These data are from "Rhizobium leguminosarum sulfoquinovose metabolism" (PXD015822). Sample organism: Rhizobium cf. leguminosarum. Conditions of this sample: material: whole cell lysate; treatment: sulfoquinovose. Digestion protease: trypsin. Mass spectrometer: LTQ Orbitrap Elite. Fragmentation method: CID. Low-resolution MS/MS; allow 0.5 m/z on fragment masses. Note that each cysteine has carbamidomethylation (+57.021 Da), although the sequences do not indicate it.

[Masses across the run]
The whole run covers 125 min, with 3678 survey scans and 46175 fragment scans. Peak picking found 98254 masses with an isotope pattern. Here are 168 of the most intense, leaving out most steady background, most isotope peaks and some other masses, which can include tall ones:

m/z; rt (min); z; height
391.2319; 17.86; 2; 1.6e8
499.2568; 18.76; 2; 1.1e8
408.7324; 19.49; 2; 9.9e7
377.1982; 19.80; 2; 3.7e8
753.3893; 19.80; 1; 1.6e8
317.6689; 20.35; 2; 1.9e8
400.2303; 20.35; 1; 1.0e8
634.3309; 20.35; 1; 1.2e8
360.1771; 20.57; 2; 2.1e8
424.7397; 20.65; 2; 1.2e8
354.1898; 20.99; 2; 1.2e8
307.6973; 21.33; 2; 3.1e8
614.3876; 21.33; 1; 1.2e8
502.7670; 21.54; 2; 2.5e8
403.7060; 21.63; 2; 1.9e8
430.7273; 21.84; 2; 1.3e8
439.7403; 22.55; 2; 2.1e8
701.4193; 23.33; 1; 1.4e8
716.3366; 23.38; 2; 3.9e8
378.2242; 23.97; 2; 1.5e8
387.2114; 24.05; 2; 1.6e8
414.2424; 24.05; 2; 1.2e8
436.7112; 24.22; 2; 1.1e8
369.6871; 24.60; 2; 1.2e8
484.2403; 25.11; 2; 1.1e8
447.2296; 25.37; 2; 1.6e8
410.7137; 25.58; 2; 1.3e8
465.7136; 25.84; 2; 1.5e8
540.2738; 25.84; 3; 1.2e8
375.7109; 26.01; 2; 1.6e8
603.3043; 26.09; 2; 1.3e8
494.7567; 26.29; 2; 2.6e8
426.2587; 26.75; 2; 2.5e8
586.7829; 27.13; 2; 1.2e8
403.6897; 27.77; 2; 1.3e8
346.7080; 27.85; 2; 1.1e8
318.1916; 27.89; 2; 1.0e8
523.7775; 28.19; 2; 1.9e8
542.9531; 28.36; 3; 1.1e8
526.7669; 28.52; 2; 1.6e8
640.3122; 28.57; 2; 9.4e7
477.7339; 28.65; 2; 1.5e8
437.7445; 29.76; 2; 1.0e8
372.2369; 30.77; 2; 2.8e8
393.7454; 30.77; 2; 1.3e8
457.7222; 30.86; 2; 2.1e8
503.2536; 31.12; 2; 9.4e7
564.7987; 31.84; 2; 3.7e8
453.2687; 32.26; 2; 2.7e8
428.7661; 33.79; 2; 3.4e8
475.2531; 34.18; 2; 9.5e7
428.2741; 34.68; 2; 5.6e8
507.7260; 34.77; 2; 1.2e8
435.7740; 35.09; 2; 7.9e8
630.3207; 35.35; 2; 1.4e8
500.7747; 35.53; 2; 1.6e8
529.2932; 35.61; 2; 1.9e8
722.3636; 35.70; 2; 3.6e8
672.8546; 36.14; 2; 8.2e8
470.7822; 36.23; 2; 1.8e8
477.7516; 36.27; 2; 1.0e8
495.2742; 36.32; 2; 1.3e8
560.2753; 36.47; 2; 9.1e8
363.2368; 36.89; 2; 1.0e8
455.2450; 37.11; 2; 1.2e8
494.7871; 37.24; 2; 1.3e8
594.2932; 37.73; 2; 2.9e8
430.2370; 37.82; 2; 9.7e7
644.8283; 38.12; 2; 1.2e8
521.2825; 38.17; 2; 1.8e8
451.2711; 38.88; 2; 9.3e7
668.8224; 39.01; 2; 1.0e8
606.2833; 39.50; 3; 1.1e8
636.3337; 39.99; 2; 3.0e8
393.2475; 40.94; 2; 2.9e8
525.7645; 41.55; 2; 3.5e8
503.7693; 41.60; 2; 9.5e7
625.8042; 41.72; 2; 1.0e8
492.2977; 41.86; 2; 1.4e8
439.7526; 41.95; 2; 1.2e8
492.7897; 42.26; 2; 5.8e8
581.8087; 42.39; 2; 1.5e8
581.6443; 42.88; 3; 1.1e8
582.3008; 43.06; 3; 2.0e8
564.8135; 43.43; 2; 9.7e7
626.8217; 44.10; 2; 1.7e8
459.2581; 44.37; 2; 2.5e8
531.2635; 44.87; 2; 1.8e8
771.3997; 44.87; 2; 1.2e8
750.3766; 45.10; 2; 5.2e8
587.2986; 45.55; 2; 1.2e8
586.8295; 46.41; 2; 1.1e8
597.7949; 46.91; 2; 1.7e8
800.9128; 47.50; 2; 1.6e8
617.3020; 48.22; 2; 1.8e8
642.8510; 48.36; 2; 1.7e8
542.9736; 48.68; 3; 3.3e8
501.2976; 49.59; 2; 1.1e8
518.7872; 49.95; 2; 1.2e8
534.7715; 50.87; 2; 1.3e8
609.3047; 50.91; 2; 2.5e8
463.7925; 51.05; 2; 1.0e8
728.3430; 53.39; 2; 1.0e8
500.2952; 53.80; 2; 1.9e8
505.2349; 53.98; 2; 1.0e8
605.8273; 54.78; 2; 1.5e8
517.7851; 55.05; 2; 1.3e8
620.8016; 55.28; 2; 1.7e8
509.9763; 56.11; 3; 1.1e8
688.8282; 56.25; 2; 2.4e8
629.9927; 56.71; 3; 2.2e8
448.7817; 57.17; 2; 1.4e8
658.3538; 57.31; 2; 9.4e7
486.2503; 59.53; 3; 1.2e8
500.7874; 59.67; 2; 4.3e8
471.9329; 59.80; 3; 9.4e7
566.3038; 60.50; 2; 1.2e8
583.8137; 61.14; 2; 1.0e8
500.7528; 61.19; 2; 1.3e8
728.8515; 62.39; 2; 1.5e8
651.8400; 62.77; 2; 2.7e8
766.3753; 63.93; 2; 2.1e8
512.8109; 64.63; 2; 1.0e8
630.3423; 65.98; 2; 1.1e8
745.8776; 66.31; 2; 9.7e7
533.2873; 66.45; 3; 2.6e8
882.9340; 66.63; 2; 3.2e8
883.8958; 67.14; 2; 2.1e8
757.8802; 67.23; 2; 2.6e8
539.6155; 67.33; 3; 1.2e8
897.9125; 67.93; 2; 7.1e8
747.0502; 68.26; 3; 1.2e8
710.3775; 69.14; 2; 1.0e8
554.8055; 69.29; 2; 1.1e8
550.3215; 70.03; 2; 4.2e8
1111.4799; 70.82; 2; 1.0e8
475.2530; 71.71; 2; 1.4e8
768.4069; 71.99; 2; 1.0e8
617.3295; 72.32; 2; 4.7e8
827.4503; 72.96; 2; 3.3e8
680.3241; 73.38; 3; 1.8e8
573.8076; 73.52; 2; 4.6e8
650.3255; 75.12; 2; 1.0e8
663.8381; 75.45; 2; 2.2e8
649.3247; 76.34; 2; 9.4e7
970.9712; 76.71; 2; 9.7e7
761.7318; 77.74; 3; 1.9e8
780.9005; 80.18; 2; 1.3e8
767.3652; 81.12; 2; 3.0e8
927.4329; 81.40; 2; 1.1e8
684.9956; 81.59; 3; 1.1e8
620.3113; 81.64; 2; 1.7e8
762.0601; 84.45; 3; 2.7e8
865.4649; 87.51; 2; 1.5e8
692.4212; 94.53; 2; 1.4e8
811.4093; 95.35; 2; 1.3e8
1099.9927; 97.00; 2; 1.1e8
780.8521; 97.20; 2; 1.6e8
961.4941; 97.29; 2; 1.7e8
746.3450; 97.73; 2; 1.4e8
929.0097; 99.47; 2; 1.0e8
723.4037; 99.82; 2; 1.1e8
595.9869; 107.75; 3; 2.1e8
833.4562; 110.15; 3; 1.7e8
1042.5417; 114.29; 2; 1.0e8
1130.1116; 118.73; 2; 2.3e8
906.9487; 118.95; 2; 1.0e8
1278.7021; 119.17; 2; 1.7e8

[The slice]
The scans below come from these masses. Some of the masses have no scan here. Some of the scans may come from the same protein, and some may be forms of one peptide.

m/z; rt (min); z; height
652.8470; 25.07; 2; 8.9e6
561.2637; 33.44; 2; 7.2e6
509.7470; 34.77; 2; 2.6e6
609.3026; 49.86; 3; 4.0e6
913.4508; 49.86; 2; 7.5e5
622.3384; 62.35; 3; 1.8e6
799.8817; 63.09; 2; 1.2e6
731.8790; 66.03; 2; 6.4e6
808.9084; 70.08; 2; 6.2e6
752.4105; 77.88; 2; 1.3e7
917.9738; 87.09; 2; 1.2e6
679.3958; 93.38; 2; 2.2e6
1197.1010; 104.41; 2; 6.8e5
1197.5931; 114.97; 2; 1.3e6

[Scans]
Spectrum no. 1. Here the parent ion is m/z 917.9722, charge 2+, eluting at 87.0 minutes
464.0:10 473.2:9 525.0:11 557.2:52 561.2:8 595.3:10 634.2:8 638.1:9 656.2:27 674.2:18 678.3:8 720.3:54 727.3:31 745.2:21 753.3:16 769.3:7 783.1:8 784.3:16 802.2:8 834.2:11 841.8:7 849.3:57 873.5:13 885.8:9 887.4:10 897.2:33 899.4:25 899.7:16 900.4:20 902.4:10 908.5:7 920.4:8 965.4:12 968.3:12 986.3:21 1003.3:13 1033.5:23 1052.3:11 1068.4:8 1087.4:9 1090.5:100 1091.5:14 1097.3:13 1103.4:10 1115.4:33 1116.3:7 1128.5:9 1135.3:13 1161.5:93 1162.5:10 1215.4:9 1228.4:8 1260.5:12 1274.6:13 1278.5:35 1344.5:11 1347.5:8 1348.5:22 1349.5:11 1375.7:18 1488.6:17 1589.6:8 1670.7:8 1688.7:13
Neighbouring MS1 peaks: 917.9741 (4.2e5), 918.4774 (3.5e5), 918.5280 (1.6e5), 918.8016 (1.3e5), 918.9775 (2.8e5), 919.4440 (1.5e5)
Matched peaks: [(557.2, "y5"), (720.3, "y6"), (849.3, "y7"), (920.4, "y8"), (1033.5, "y9"), (1090.5, "y10"), (1161.5, "y11"), (1274.6, "y12"), (1375.7, "y13"), (753.3, "y14(2+)"), (561.2, "b6"), (674.2, "b7"), (745.2, "b8"), (802.2, "b9"), (986.3, "b11"), (1115.4, "b12"), (1278.5, "b13"), (1488.6, "b15"), (1589.6, "b16"), (1688.7, "b17"), (902.4, "y8-H2O"), (656.2, "b7-H2O"), (727.3, "b8-H2O"), (784.3, "b9-H2O"), (897.2, "b10-H2O"), (968.3, "b11-H2O"), (1097.3, "b12-H2O"), (1260.5, "b13-H2O"), (1670.7, "b17-H2O"), (1087.4, "a12"), (1347.5, "a14"), (1091.5, "y10 13C"), (1116.3, "b12 13C"), (1162.5, "y11 13C")]
Proposed peptides:
1. SGDAETIAGLAEYPLTVK, firm, 99%

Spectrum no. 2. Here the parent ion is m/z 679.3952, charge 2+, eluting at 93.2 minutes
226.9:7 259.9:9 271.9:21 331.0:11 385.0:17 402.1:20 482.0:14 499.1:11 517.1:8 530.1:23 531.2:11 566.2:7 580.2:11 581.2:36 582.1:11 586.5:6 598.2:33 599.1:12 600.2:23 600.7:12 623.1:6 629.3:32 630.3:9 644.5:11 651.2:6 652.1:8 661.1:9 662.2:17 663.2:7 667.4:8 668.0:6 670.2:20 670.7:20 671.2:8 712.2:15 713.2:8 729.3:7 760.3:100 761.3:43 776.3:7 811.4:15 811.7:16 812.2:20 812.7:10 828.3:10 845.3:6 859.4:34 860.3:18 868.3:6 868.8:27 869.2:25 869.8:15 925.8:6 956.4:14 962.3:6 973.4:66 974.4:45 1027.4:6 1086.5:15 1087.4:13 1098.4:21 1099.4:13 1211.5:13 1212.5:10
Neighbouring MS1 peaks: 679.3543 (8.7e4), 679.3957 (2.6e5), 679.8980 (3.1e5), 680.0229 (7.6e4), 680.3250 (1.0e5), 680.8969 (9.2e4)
Matched peaks: [(259.9, "y2"), (331.0, "y3"), (402.1, "y4"), (530.1, "y5"), (629.3, "y6"), (760.3, "y7"), (859.4, "y8"), (973.4, "y9"), (1086.5, "y10"), (600.2, "y11(2+)"), (271.9, "b3"), (385.0, "b4"), (499.1, "b5"), (598.2, "b6"), (729.3, "b7"), (828.3, "b8"), (956.4, "b9"), (1027.4, "b10"), (1098.4, "b11"), (1211.5, "b12"), (482.0, "b5-NH3"), (580.2, "b6-H2O"), (581.2, "b6-NH3"), (712.2, "b7-NH3"), (811.4, "b8-NH3"), (670.2, "prec-H2O(2+)"), (531.2, "y5 13C"), (582.1, "b6-NH3 13C"), (599.1, "b6 13C"), (630.3, "y6 13C"), (713.2, "b7-NH3 13C"), (761.3, "y7 13C"), (860.3, "y8 13C"), (974.4, "y9 13C"), (1099.4, "b11 13C"), (1212.5, "b12 13C")]
Proposed peptides:
1. SALLNVMVQAALK, firm, 99%

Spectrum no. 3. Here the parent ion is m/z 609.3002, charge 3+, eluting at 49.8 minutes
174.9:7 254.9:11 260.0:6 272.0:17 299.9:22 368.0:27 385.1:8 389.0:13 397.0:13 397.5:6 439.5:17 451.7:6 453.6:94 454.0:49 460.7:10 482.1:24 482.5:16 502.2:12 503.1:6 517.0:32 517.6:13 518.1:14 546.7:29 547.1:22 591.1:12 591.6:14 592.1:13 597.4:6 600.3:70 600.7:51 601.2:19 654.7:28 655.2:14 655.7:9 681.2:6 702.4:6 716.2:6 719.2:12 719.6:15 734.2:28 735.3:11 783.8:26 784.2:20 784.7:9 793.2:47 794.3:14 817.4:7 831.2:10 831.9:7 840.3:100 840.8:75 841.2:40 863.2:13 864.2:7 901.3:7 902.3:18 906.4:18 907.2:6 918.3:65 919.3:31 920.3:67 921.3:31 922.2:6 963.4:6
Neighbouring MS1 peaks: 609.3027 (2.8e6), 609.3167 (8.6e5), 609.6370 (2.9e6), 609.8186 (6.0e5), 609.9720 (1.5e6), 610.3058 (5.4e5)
Matched peaks: [(260.0, "y2"), (389.0, "y3"), (734.2, "y6"), (863.2, "y7"), (920.3, "y8"), (460.7, "y8(2+)"), (517.0, "y9(2+)"), (591.1, "y10(2+)"), (793.2, "b7"), (397.0, "b7(2+)"), (906.4, "b8"), (453.6, "b8(2+)"), (963.4, "b9"), (482.1, "b9(2+)"), (546.7, "b10(2+)"), (654.7, "b12(2+)"), (719.6, "b13(2+)"), (783.8, "b14(2+)"), (840.3, "b15(2+)"), (716.2, "y6-H2O"), (451.7, "y8-H2O(2+)"), (735.3, "y6 13C"), (794.3, "b7 13C"), (864.2, "y7 13C"), (907.2, "b8 13C"), (921.3, "y8 13C")]
Proposed peptides:
1. ARPTYGFLGEESEEIK, firm, 99%

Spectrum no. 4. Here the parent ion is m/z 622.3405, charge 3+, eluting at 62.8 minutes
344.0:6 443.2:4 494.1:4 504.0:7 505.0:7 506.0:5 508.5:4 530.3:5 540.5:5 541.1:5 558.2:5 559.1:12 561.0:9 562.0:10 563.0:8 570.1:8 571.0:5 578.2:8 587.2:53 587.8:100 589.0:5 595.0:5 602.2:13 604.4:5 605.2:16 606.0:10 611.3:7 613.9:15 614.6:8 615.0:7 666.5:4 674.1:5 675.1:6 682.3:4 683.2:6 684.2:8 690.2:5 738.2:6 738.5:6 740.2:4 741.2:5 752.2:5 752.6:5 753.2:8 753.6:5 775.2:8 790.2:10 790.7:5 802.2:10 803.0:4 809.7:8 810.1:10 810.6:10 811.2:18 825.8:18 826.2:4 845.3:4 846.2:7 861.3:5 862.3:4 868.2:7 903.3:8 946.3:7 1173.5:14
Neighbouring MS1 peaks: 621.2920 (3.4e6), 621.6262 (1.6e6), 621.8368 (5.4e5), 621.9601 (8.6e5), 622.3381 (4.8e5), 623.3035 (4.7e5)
Matched peaks: none
Proposed peptides: no reliable match

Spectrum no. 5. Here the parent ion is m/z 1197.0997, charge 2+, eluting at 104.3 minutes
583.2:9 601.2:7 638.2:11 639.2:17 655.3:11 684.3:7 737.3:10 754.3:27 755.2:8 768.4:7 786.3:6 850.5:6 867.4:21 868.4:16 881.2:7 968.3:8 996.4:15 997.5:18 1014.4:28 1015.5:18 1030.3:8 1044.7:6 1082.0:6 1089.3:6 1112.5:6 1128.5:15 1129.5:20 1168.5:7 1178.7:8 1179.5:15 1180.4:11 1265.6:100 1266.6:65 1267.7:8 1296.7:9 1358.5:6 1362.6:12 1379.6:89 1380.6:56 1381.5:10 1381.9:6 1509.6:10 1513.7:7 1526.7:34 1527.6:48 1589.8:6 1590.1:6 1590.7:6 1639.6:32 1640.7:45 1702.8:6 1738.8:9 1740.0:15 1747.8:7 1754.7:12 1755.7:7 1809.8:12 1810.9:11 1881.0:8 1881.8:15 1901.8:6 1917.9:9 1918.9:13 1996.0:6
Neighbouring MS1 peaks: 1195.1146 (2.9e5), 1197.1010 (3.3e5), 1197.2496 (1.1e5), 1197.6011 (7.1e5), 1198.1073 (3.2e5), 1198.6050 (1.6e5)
Matched peaks: [(639.2, "y5"), (881.2, "y7"), (1168.5, "y10"), (1265.6, "y11"), (1379.6, "y12"), (1526.7, "y13"), (1639.6, "y14"), (1738.8, "y15"), (1809.8, "y16"), (1881.0, "y17"), (655.3, "b7"), (754.3, "b8"), (867.4, "b9"), (1014.4, "b10"), (1128.5, "b11"), (1296.7, "b13"), (1754.7, "b17"), (1917.9, "b18"), (1362.6, "y12-NH3"), (1509.6, "y13-NH3"), (638.2, "b7-NH3"), (737.3, "b8-NH3"), (850.5, "b9-NH3"), (997.5, "b10-NH3"), (996.4, "y8 or b10-H2O"), (755.2, "b8 13C"), (1015.5, "b10 13C"), (1266.6, "y11 13C"), (1380.6, "y12 13C"), (1755.7, "b17 13C"), (1810.9, "y16 13C"), (1918.9, "b18 13C")]
Proposed peptides:
1. NGEIVAAVIFNPATDELYTAER, firm, 99%

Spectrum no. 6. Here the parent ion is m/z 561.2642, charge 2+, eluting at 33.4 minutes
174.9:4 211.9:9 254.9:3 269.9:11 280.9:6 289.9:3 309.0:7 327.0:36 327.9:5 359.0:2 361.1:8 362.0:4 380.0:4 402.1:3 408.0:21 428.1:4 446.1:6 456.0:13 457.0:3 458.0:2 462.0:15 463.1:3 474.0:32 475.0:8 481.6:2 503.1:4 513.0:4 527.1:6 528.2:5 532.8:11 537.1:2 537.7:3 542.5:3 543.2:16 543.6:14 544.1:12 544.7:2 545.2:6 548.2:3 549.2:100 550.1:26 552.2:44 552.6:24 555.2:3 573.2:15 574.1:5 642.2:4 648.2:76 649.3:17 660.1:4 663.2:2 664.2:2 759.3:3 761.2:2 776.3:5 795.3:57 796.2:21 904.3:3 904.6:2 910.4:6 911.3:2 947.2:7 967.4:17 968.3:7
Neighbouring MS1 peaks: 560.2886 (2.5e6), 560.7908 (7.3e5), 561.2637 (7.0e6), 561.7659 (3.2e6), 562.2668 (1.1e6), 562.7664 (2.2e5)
Matched peaks: [(174.9, "y1"), (289.9, "y2"), (361.1, "y3"), (462.0, "y4"), (549.2, "y5"), (648.2, "y6"), (795.3, "y7"), (910.4, "y8"), (967.4, "y9"), (532.8, "y10(2+)"), (211.9, "b3"), (327.0, "b4"), (474.0, "b5"), (573.2, "b6"), (660.1, "b7"), (761.2, "b8"), (947.2, "b10"), (309.0, "b4-H2O"), (456.0, "b5-H2O"), (555.2, "b6-H2O"), (642.2, "b7-H2O"), (446.1, "a5"), (552.2, "prec-H2O(2+)"), (457.0, "b5-H2O 13C"), (463.1, "y4 13C"), (475.0, "b5 13C"), (550.1, "y5 13C"), (574.1, "b6 13C"), (649.3, "y6 13C"), (796.2, "y7 13C"), (911.3, "y8 13C"), (968.3, "y9 13C")]
Proposed peptides:
1. GPGDFVSTADR, firm, 99%

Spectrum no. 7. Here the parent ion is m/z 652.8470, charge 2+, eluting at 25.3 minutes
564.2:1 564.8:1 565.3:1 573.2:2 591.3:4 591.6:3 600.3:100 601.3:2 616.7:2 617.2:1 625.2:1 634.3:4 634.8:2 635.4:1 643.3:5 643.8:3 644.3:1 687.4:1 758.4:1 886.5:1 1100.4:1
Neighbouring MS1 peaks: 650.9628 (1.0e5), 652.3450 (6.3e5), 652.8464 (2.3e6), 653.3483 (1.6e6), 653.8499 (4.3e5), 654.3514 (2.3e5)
Matched peaks: none
Proposed peptides: no reliable match

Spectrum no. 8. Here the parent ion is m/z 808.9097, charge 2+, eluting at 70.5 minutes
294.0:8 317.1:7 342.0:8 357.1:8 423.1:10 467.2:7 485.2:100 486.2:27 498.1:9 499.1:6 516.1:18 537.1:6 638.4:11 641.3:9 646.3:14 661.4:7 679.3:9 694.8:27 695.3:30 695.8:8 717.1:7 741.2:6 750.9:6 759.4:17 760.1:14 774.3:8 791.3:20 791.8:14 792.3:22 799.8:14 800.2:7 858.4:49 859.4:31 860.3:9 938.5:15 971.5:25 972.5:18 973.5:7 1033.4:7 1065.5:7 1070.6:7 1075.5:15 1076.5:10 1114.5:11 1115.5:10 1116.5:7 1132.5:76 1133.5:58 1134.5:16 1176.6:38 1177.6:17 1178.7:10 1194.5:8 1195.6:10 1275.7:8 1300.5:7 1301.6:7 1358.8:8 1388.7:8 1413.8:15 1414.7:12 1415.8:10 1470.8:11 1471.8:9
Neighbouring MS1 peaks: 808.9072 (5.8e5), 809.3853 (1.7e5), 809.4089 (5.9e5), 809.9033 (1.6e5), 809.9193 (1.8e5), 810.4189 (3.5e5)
Matched peaks: [(317.1, "y3"), (485.2, "y5"), (641.3, "y7"), (858.4, "y9"), (971.5, "y10"), (1070.6, "y11"), (717.1, "y14(2+)"), (646.3, "b6"), (759.4, "b7"), (1033.4, "b10"), (1132.5, "b11"), (1300.5, "b13"), (1413.8, "b14"), (1470.8, "b15"), (467.2, "y5-H2O"), (741.2, "b7-H2O"), (1114.5, "b11-H2O"), (799.8, "prec-H2O(2+)"), (486.2, "y5 13C"), (859.4, "y9 13C"), (972.5, "y10 13C"), (1133.5, "b11 13C"), (1301.6, "b13 13C"), (1471.8, "b15 13C")]
Proposed peptides:
1. ALSDCVIGCGVPALGK, firm, 99%

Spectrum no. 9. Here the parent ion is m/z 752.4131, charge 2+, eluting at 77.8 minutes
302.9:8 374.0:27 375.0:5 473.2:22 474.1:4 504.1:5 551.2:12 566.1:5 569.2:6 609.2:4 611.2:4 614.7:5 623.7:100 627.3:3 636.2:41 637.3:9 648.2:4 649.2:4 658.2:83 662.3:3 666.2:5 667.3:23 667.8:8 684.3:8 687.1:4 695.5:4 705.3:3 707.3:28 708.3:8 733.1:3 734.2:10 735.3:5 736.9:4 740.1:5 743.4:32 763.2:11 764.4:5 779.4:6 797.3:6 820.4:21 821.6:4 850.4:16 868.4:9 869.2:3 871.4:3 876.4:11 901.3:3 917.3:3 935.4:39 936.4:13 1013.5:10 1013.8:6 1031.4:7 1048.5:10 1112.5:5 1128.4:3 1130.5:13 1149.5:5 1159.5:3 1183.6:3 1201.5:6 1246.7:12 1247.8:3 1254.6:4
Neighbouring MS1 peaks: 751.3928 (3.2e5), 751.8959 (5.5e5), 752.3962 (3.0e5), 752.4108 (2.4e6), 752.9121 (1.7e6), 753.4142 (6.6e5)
Matched peaks: [(374.0, "y4"), (473.2, "y5"), (636.2, "y6"), (707.3, "y7"), (820.4, "y8"), (935.4, "y9"), (1048.5, "y10"), (1149.5, "y11"), (1246.7, "y12"), (623.7, "y12(2+)"), (569.2, "b6"), (684.3, "b7"), (797.3, "b8"), (868.4, "b9"), (1130.5, "b11"), (1201.5, "b12"), (917.3, "y9-H2O"), (658.2, "y13-H2O(2+)"), (551.2, "b6-H2O"), (666.2, "b7-H2O"), (779.4, "b8-H2O"), (850.4, "b9-H2O"), (1013.5, "b10-H2O"), (1112.5, "b11-H2O"), (1183.6, "b12-H2O"), (1254.6, "b13-H2O"), (667.3, "y13(2+) or b7-NH3"), (743.4, "prec-H2O(2+)"), (375.0, "y4 13C"), (474.1, "y5 13C"), (637.3, "y6 13C"), (708.3, "y7 13C"), (869.2, "b9 13C"), (936.4, "y9 13C"), (1247.8, "y12 13C")]
Proposed peptides:
1. LGSPTLDLAYVAAGR, firm, 99%

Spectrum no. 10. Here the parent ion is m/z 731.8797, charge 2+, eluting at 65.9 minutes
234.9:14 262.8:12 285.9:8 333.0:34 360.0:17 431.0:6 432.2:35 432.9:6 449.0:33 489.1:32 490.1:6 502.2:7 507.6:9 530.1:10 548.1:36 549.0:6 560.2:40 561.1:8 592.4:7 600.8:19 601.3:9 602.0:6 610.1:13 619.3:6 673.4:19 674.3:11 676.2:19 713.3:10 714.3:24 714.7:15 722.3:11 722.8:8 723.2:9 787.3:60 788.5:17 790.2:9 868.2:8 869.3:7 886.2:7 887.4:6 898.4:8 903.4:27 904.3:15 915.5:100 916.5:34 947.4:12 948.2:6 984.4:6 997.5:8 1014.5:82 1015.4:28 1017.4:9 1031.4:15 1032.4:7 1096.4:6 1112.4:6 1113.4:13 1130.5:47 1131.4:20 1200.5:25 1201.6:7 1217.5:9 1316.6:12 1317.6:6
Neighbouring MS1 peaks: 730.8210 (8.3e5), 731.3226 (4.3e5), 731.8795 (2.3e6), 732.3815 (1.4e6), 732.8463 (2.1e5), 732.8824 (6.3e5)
Matched peaks: [(333.0, "y3"), (432.2, "y4"), (560.2, "y5"), (673.4, "y6"), (787.3, "y7"), (915.5, "y8"), (1014.5, "y9"), (507.6, "y9(2+)"), (1200.5, "y11"), (600.8, "y11(2+)"), (449.0, "b4"), (548.1, "b5"), (676.2, "b6"), (790.2, "b7"), (903.4, "b8"), (1031.4, "b9"), (1130.5, "b10"), (1217.5, "b11"), (1316.6, "b12"), (898.4, "y8-NH3"), (997.5, "y9-NH3"), (431.0, "b4-H2O"), (530.1, "b5-H2O"), (886.2, "b8-NH3"), (1112.4, "b10-H2O"), (1113.4, "b10-NH3"), (234.9, "a2"), (722.8, "prec-H2O(2+)"), (549.0, "b5 13C"), (561.1, "y5 13C"), (788.5, "y7 13C"), (904.3, "b8 13C"), (916.5, "y8 13C"), (1015.4, "y9 13C"), (1032.4, "b9 13C"), (1131.4, "b10 13C"), (1201.6, "y11 13C"), (1317.6, "b12 13C")]
Proposed peptides:
1. DFGEVQNLQVSVK, firm, 99%

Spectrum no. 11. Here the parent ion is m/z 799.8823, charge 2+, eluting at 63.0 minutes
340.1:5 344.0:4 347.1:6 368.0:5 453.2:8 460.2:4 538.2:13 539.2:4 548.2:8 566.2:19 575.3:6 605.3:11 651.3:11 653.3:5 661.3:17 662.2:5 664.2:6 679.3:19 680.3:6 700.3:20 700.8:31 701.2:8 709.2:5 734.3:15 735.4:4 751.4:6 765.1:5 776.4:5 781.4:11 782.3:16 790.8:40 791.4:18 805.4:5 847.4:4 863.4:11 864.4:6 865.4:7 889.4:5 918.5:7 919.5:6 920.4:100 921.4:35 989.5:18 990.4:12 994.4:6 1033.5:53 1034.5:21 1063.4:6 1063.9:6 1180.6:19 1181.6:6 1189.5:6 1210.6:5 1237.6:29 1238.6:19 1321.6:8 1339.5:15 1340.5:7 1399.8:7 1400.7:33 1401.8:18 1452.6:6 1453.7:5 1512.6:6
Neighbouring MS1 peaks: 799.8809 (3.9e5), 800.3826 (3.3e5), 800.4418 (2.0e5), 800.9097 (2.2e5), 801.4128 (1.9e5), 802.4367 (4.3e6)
Compared with scan 3, this peptide measures about 227.13 Da lighter. The peaks in common include that scan's y6, y7 and y8. Moved by the same mass: that scan's b7 to 566.2 (b5 here), b8 to 679.3 (b6 here).
Matched peaks: [(605.3, "y5"), (734.3, "y6"), (863.4, "y7"), (920.4, "y8"), (1033.5, "y9"), (1180.6, "y10"), (1237.6, "y11"), (1400.7, "y12"), (700.8, "y12(2+)"), (751.4, "y13(2+)"), (566.2, "b5"), (679.3, "b6"), (865.4, "b8"), (994.4, "b9"), (1210.6, "b11"), (1339.5, "b12"), (1452.6, "b13"), (344.0, "b3-H2O"), (548.2, "b5-H2O"), (661.3, "b6-H2O"), (847.4, "b8-H2O"), (1063.4, "b10-H2O"), (1321.6, "b12-H2O"), (538.2, "a5"), (651.3, "a6"), (790.8, "prec-H2O(2+)"), (662.2, "b6-H2O 13C"), (680.3, "b6 13C"), (735.4, "y6 13C"), (864.4, "y7 13C"), (921.4, "y8 13C"), (1034.5, "y9 13C"), (1181.6, "y10 13C"), (1238.6, "y11 13C"), (1340.5, "b12 13C"), (1401.8, "y12 13C"), (1453.7, "b13 13C")]
Proposed peptides:
1. PTYGFLGEESEEIK, firm, 99%

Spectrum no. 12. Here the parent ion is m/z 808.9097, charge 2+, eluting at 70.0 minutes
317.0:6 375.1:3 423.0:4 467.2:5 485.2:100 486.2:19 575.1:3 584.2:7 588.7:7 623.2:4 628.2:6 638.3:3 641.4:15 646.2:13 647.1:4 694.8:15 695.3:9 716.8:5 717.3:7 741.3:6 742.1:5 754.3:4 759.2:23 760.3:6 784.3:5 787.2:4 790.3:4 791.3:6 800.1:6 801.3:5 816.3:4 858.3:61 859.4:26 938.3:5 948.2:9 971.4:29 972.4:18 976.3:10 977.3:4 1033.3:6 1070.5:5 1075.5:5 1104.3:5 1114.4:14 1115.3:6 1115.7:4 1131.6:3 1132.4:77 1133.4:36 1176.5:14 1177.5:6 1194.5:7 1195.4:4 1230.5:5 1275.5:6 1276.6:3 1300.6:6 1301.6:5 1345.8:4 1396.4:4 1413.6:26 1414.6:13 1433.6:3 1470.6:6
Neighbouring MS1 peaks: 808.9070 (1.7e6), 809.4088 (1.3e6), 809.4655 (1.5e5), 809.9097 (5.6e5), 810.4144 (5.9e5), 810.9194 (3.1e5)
The same precursor as scan 8. Shared peaks include scan 8's b15, y3, y5, y7, y9, y10, y11 and y14(2+).
Matched peaks: [(317.0, "y3"), (485.2, "y5"), (584.2, "y6"), (641.4, "y7"), (858.3, "y9"), (971.4, "y10"), (1070.5, "y11"), (1230.5, "y12"), (716.8, "y14(2+)"), (646.2, "b6"), (759.2, "b7"), (816.3, "b8"), (976.3, "b9"), (1033.3, "b10"), (1132.4, "b11"), (1300.6, "b13"), (1413.6, "b14"), (1470.6, "b15"), (467.2, "y5-H2O"), (623.2, "y7-H2O"), (784.3, "y8-NH3"), (628.2, "b6-H2O"), (741.3, "b7-H2O"), (1114.4, "b11-H2O"), (948.2, "a9"), (647.1, "b6 13C"), (760.3, "b7 13C"), (859.4, "y9 13C"), (972.4, "y10 13C"), (977.3, "b9 13C"), (1115.3, "b11-H2O 13C"), (1133.4, "b11 13C"), (1301.6, "b13 13C")]
Proposed peptides:
1. ALSDCVIGCGVPALGK, firm, 99%

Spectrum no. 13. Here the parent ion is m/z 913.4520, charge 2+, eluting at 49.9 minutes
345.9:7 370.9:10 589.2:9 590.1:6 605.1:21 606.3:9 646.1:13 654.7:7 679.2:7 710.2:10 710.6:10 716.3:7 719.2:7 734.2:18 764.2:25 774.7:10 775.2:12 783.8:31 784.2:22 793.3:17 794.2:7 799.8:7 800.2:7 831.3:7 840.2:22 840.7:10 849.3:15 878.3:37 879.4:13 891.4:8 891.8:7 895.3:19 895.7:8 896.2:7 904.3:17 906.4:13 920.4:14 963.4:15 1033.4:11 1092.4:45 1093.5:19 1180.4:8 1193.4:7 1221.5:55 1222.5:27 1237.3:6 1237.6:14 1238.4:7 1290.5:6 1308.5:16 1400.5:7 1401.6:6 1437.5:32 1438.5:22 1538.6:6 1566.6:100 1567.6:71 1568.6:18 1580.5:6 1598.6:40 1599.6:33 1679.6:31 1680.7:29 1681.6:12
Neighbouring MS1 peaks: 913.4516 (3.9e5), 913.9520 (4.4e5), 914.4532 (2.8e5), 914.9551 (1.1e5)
The same neutral mass as scan 3, at another charge and at about the same time. Recurring here: that scan's b7, b8, b9, b12(2+), b13(2+), b14(2+), y6 and y8.
Matched peaks: [(605.1, "y5"), (734.2, "y6"), (920.4, "y8"), (1033.4, "y9"), (1180.4, "y10"), (1237.6, "y11"), (1400.5, "y12"), (1598.6, "y14"), (800.2, "y14(2+)"), (589.2, "b5"), (646.1, "b6"), (793.3, "b7"), (906.4, "b8"), (963.4, "b9"), (1092.4, "b10"), (1221.5, "b11"), (1308.5, "b12"), (654.7, "b12(2+)"), (1437.5, "b13"), (719.2, "b13(2+)"), (1566.6, "b14"), (783.8, "b14(2+)"), (1679.6, "b15"), (716.3, "y6-H2O"), (775.2, "b7-H2O"), (1290.5, "b12-H2O"), (831.3, "b15-H2O(2+)"), (1193.4, "a11"), (1538.6, "a14"), (878.3, "y15(2+) or a8"), (904.3, "prec-H2O(2+)"), (606.3, "y5 13C"), (794.2, "b7 13C"), (1093.5, "b10 13C"), (1222.5, "b11 13C"), (1238.4, "y11 13C"), (1401.6, "y12 13C"), (1438.5, "b13 13C"), (1567.6, "b14 13C"), (1599.6, "y14 13C"), (1680.7, "b15 13C")]
Proposed peptides:
1. ARPTYGFLGEESEEIK, firm, 99%

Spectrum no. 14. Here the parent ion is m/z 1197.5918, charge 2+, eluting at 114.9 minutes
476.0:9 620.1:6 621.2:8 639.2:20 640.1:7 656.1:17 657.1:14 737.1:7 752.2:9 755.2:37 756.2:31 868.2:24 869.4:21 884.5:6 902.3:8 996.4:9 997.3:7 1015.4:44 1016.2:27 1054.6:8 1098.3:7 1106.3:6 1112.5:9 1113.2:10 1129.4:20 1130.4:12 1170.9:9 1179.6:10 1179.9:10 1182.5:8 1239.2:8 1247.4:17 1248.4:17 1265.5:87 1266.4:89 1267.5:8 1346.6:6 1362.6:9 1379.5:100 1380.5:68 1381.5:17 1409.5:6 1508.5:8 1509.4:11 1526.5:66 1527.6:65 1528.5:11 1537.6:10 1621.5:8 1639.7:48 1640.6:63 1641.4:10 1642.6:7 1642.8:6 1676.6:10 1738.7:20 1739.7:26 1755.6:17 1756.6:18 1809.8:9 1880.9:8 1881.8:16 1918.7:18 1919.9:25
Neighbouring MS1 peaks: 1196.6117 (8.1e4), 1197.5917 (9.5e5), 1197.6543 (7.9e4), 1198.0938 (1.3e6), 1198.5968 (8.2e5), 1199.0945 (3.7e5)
Relative to scan 5, this peptide measures about 0.98 Da heavier. The peaks in common include that scan's y5, y11, y12, y13, y14, y15, y16 and y17.
Matched peaks: [(476.0, "y4"), (639.2, "y5"), (752.2, "y6"), (996.4, "y8"), (1265.5, "y11"), (1379.5, "y12"), (1526.5, "y13"), (1639.7, "y14"), (1738.7, "y15"), (1809.8, "y16"), (1880.9, "y17"), (656.1, "b7"), (755.2, "b8"), (868.2, "b9"), (1015.4, "b10"), (1129.4, "b11"), (1642.8, "b16"), (1755.6, "b17"), (1918.7, "b18"), (621.2, "y5-H2O"), (1247.4, "y11-H2O"), (1248.4, "y11-NH3"), (1508.5, "y13-H2O"), (737.1, "b8-H2O"), (1112.5, "b11-NH3"), (640.1, "y5 13C"), (1016.2, "b10 13C"), (1130.4, "b11 13C"), (1380.5, "y12 13C"), (1527.6, "y13 13C"), (1739.7, "y15 13C"), (1756.6, "b17 13C"), (1919.9, "b18 13C")]
Proposed peptides:
1. N(+0.98)GEIVAAVIFNPATDELYTAER, good, 95%

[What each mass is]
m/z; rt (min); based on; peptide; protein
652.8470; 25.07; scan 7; not assigned; -
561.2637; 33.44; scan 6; GPGDFVSTADR; Inositol-1-monophosphatase (A0A7W9ZSK2)
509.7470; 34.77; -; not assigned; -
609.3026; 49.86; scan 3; ARPTYGFLGEESEEIK; Inositol-1-monophosphatase (A0A7W9ZSK2)
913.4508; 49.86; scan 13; ARPTYGFLGEESEEIK; Inositol-1-monophosphatase (A0A7W9ZSK2)
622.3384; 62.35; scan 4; not assigned; -
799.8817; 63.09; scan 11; PTYGFLGEESEEIK; Inositol-1-monophosphatase (A0A7W9ZSK2)
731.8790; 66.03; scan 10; DFGEVQNLQVSVK; Inositol-1-monophosphatase (A0A7W9ZSK2)
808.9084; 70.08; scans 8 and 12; ALSDCVIGCGVPALGK; Inositol-1-monophosphatase (A0A7W9ZSK2)
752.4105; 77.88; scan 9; LGSPTLDLAYVAAGR; Inositol-1-monophosphatase (A0A7W9ZSK2)
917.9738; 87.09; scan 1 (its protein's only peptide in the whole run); SGDAETIAGLAEYPLTVK; DUF4864 domain-containing protein (A0A7X0DUB0) (rests on one peptide)
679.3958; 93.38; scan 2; SALLNVMVQAALK; Inositol-1-monophosphatase (A0A7W9ZSK2)
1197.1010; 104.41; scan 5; NGEIVAAVIFNPATDELYTAER; Inositol-1-monophosphatase (A0A7W9ZSK2)
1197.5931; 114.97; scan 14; N(+0.98)GEIVAAVIFNPATDELYTAER; Inositol-1-monophosphatase (A0A7W9ZSK2)

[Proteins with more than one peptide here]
- Scans 2, 3, 5, 6, 8, 9, 10, 11, 12, 13 and 14: 8 peptides of Inositol-1-monophosphatase (GGE66_003027, A0A7W9ZSK2, Rhizobium leguminosarum). These scans cover residues 4-16, 24-47, 60-75, 110-131, 149-164 and 187-201 of its 266 residues.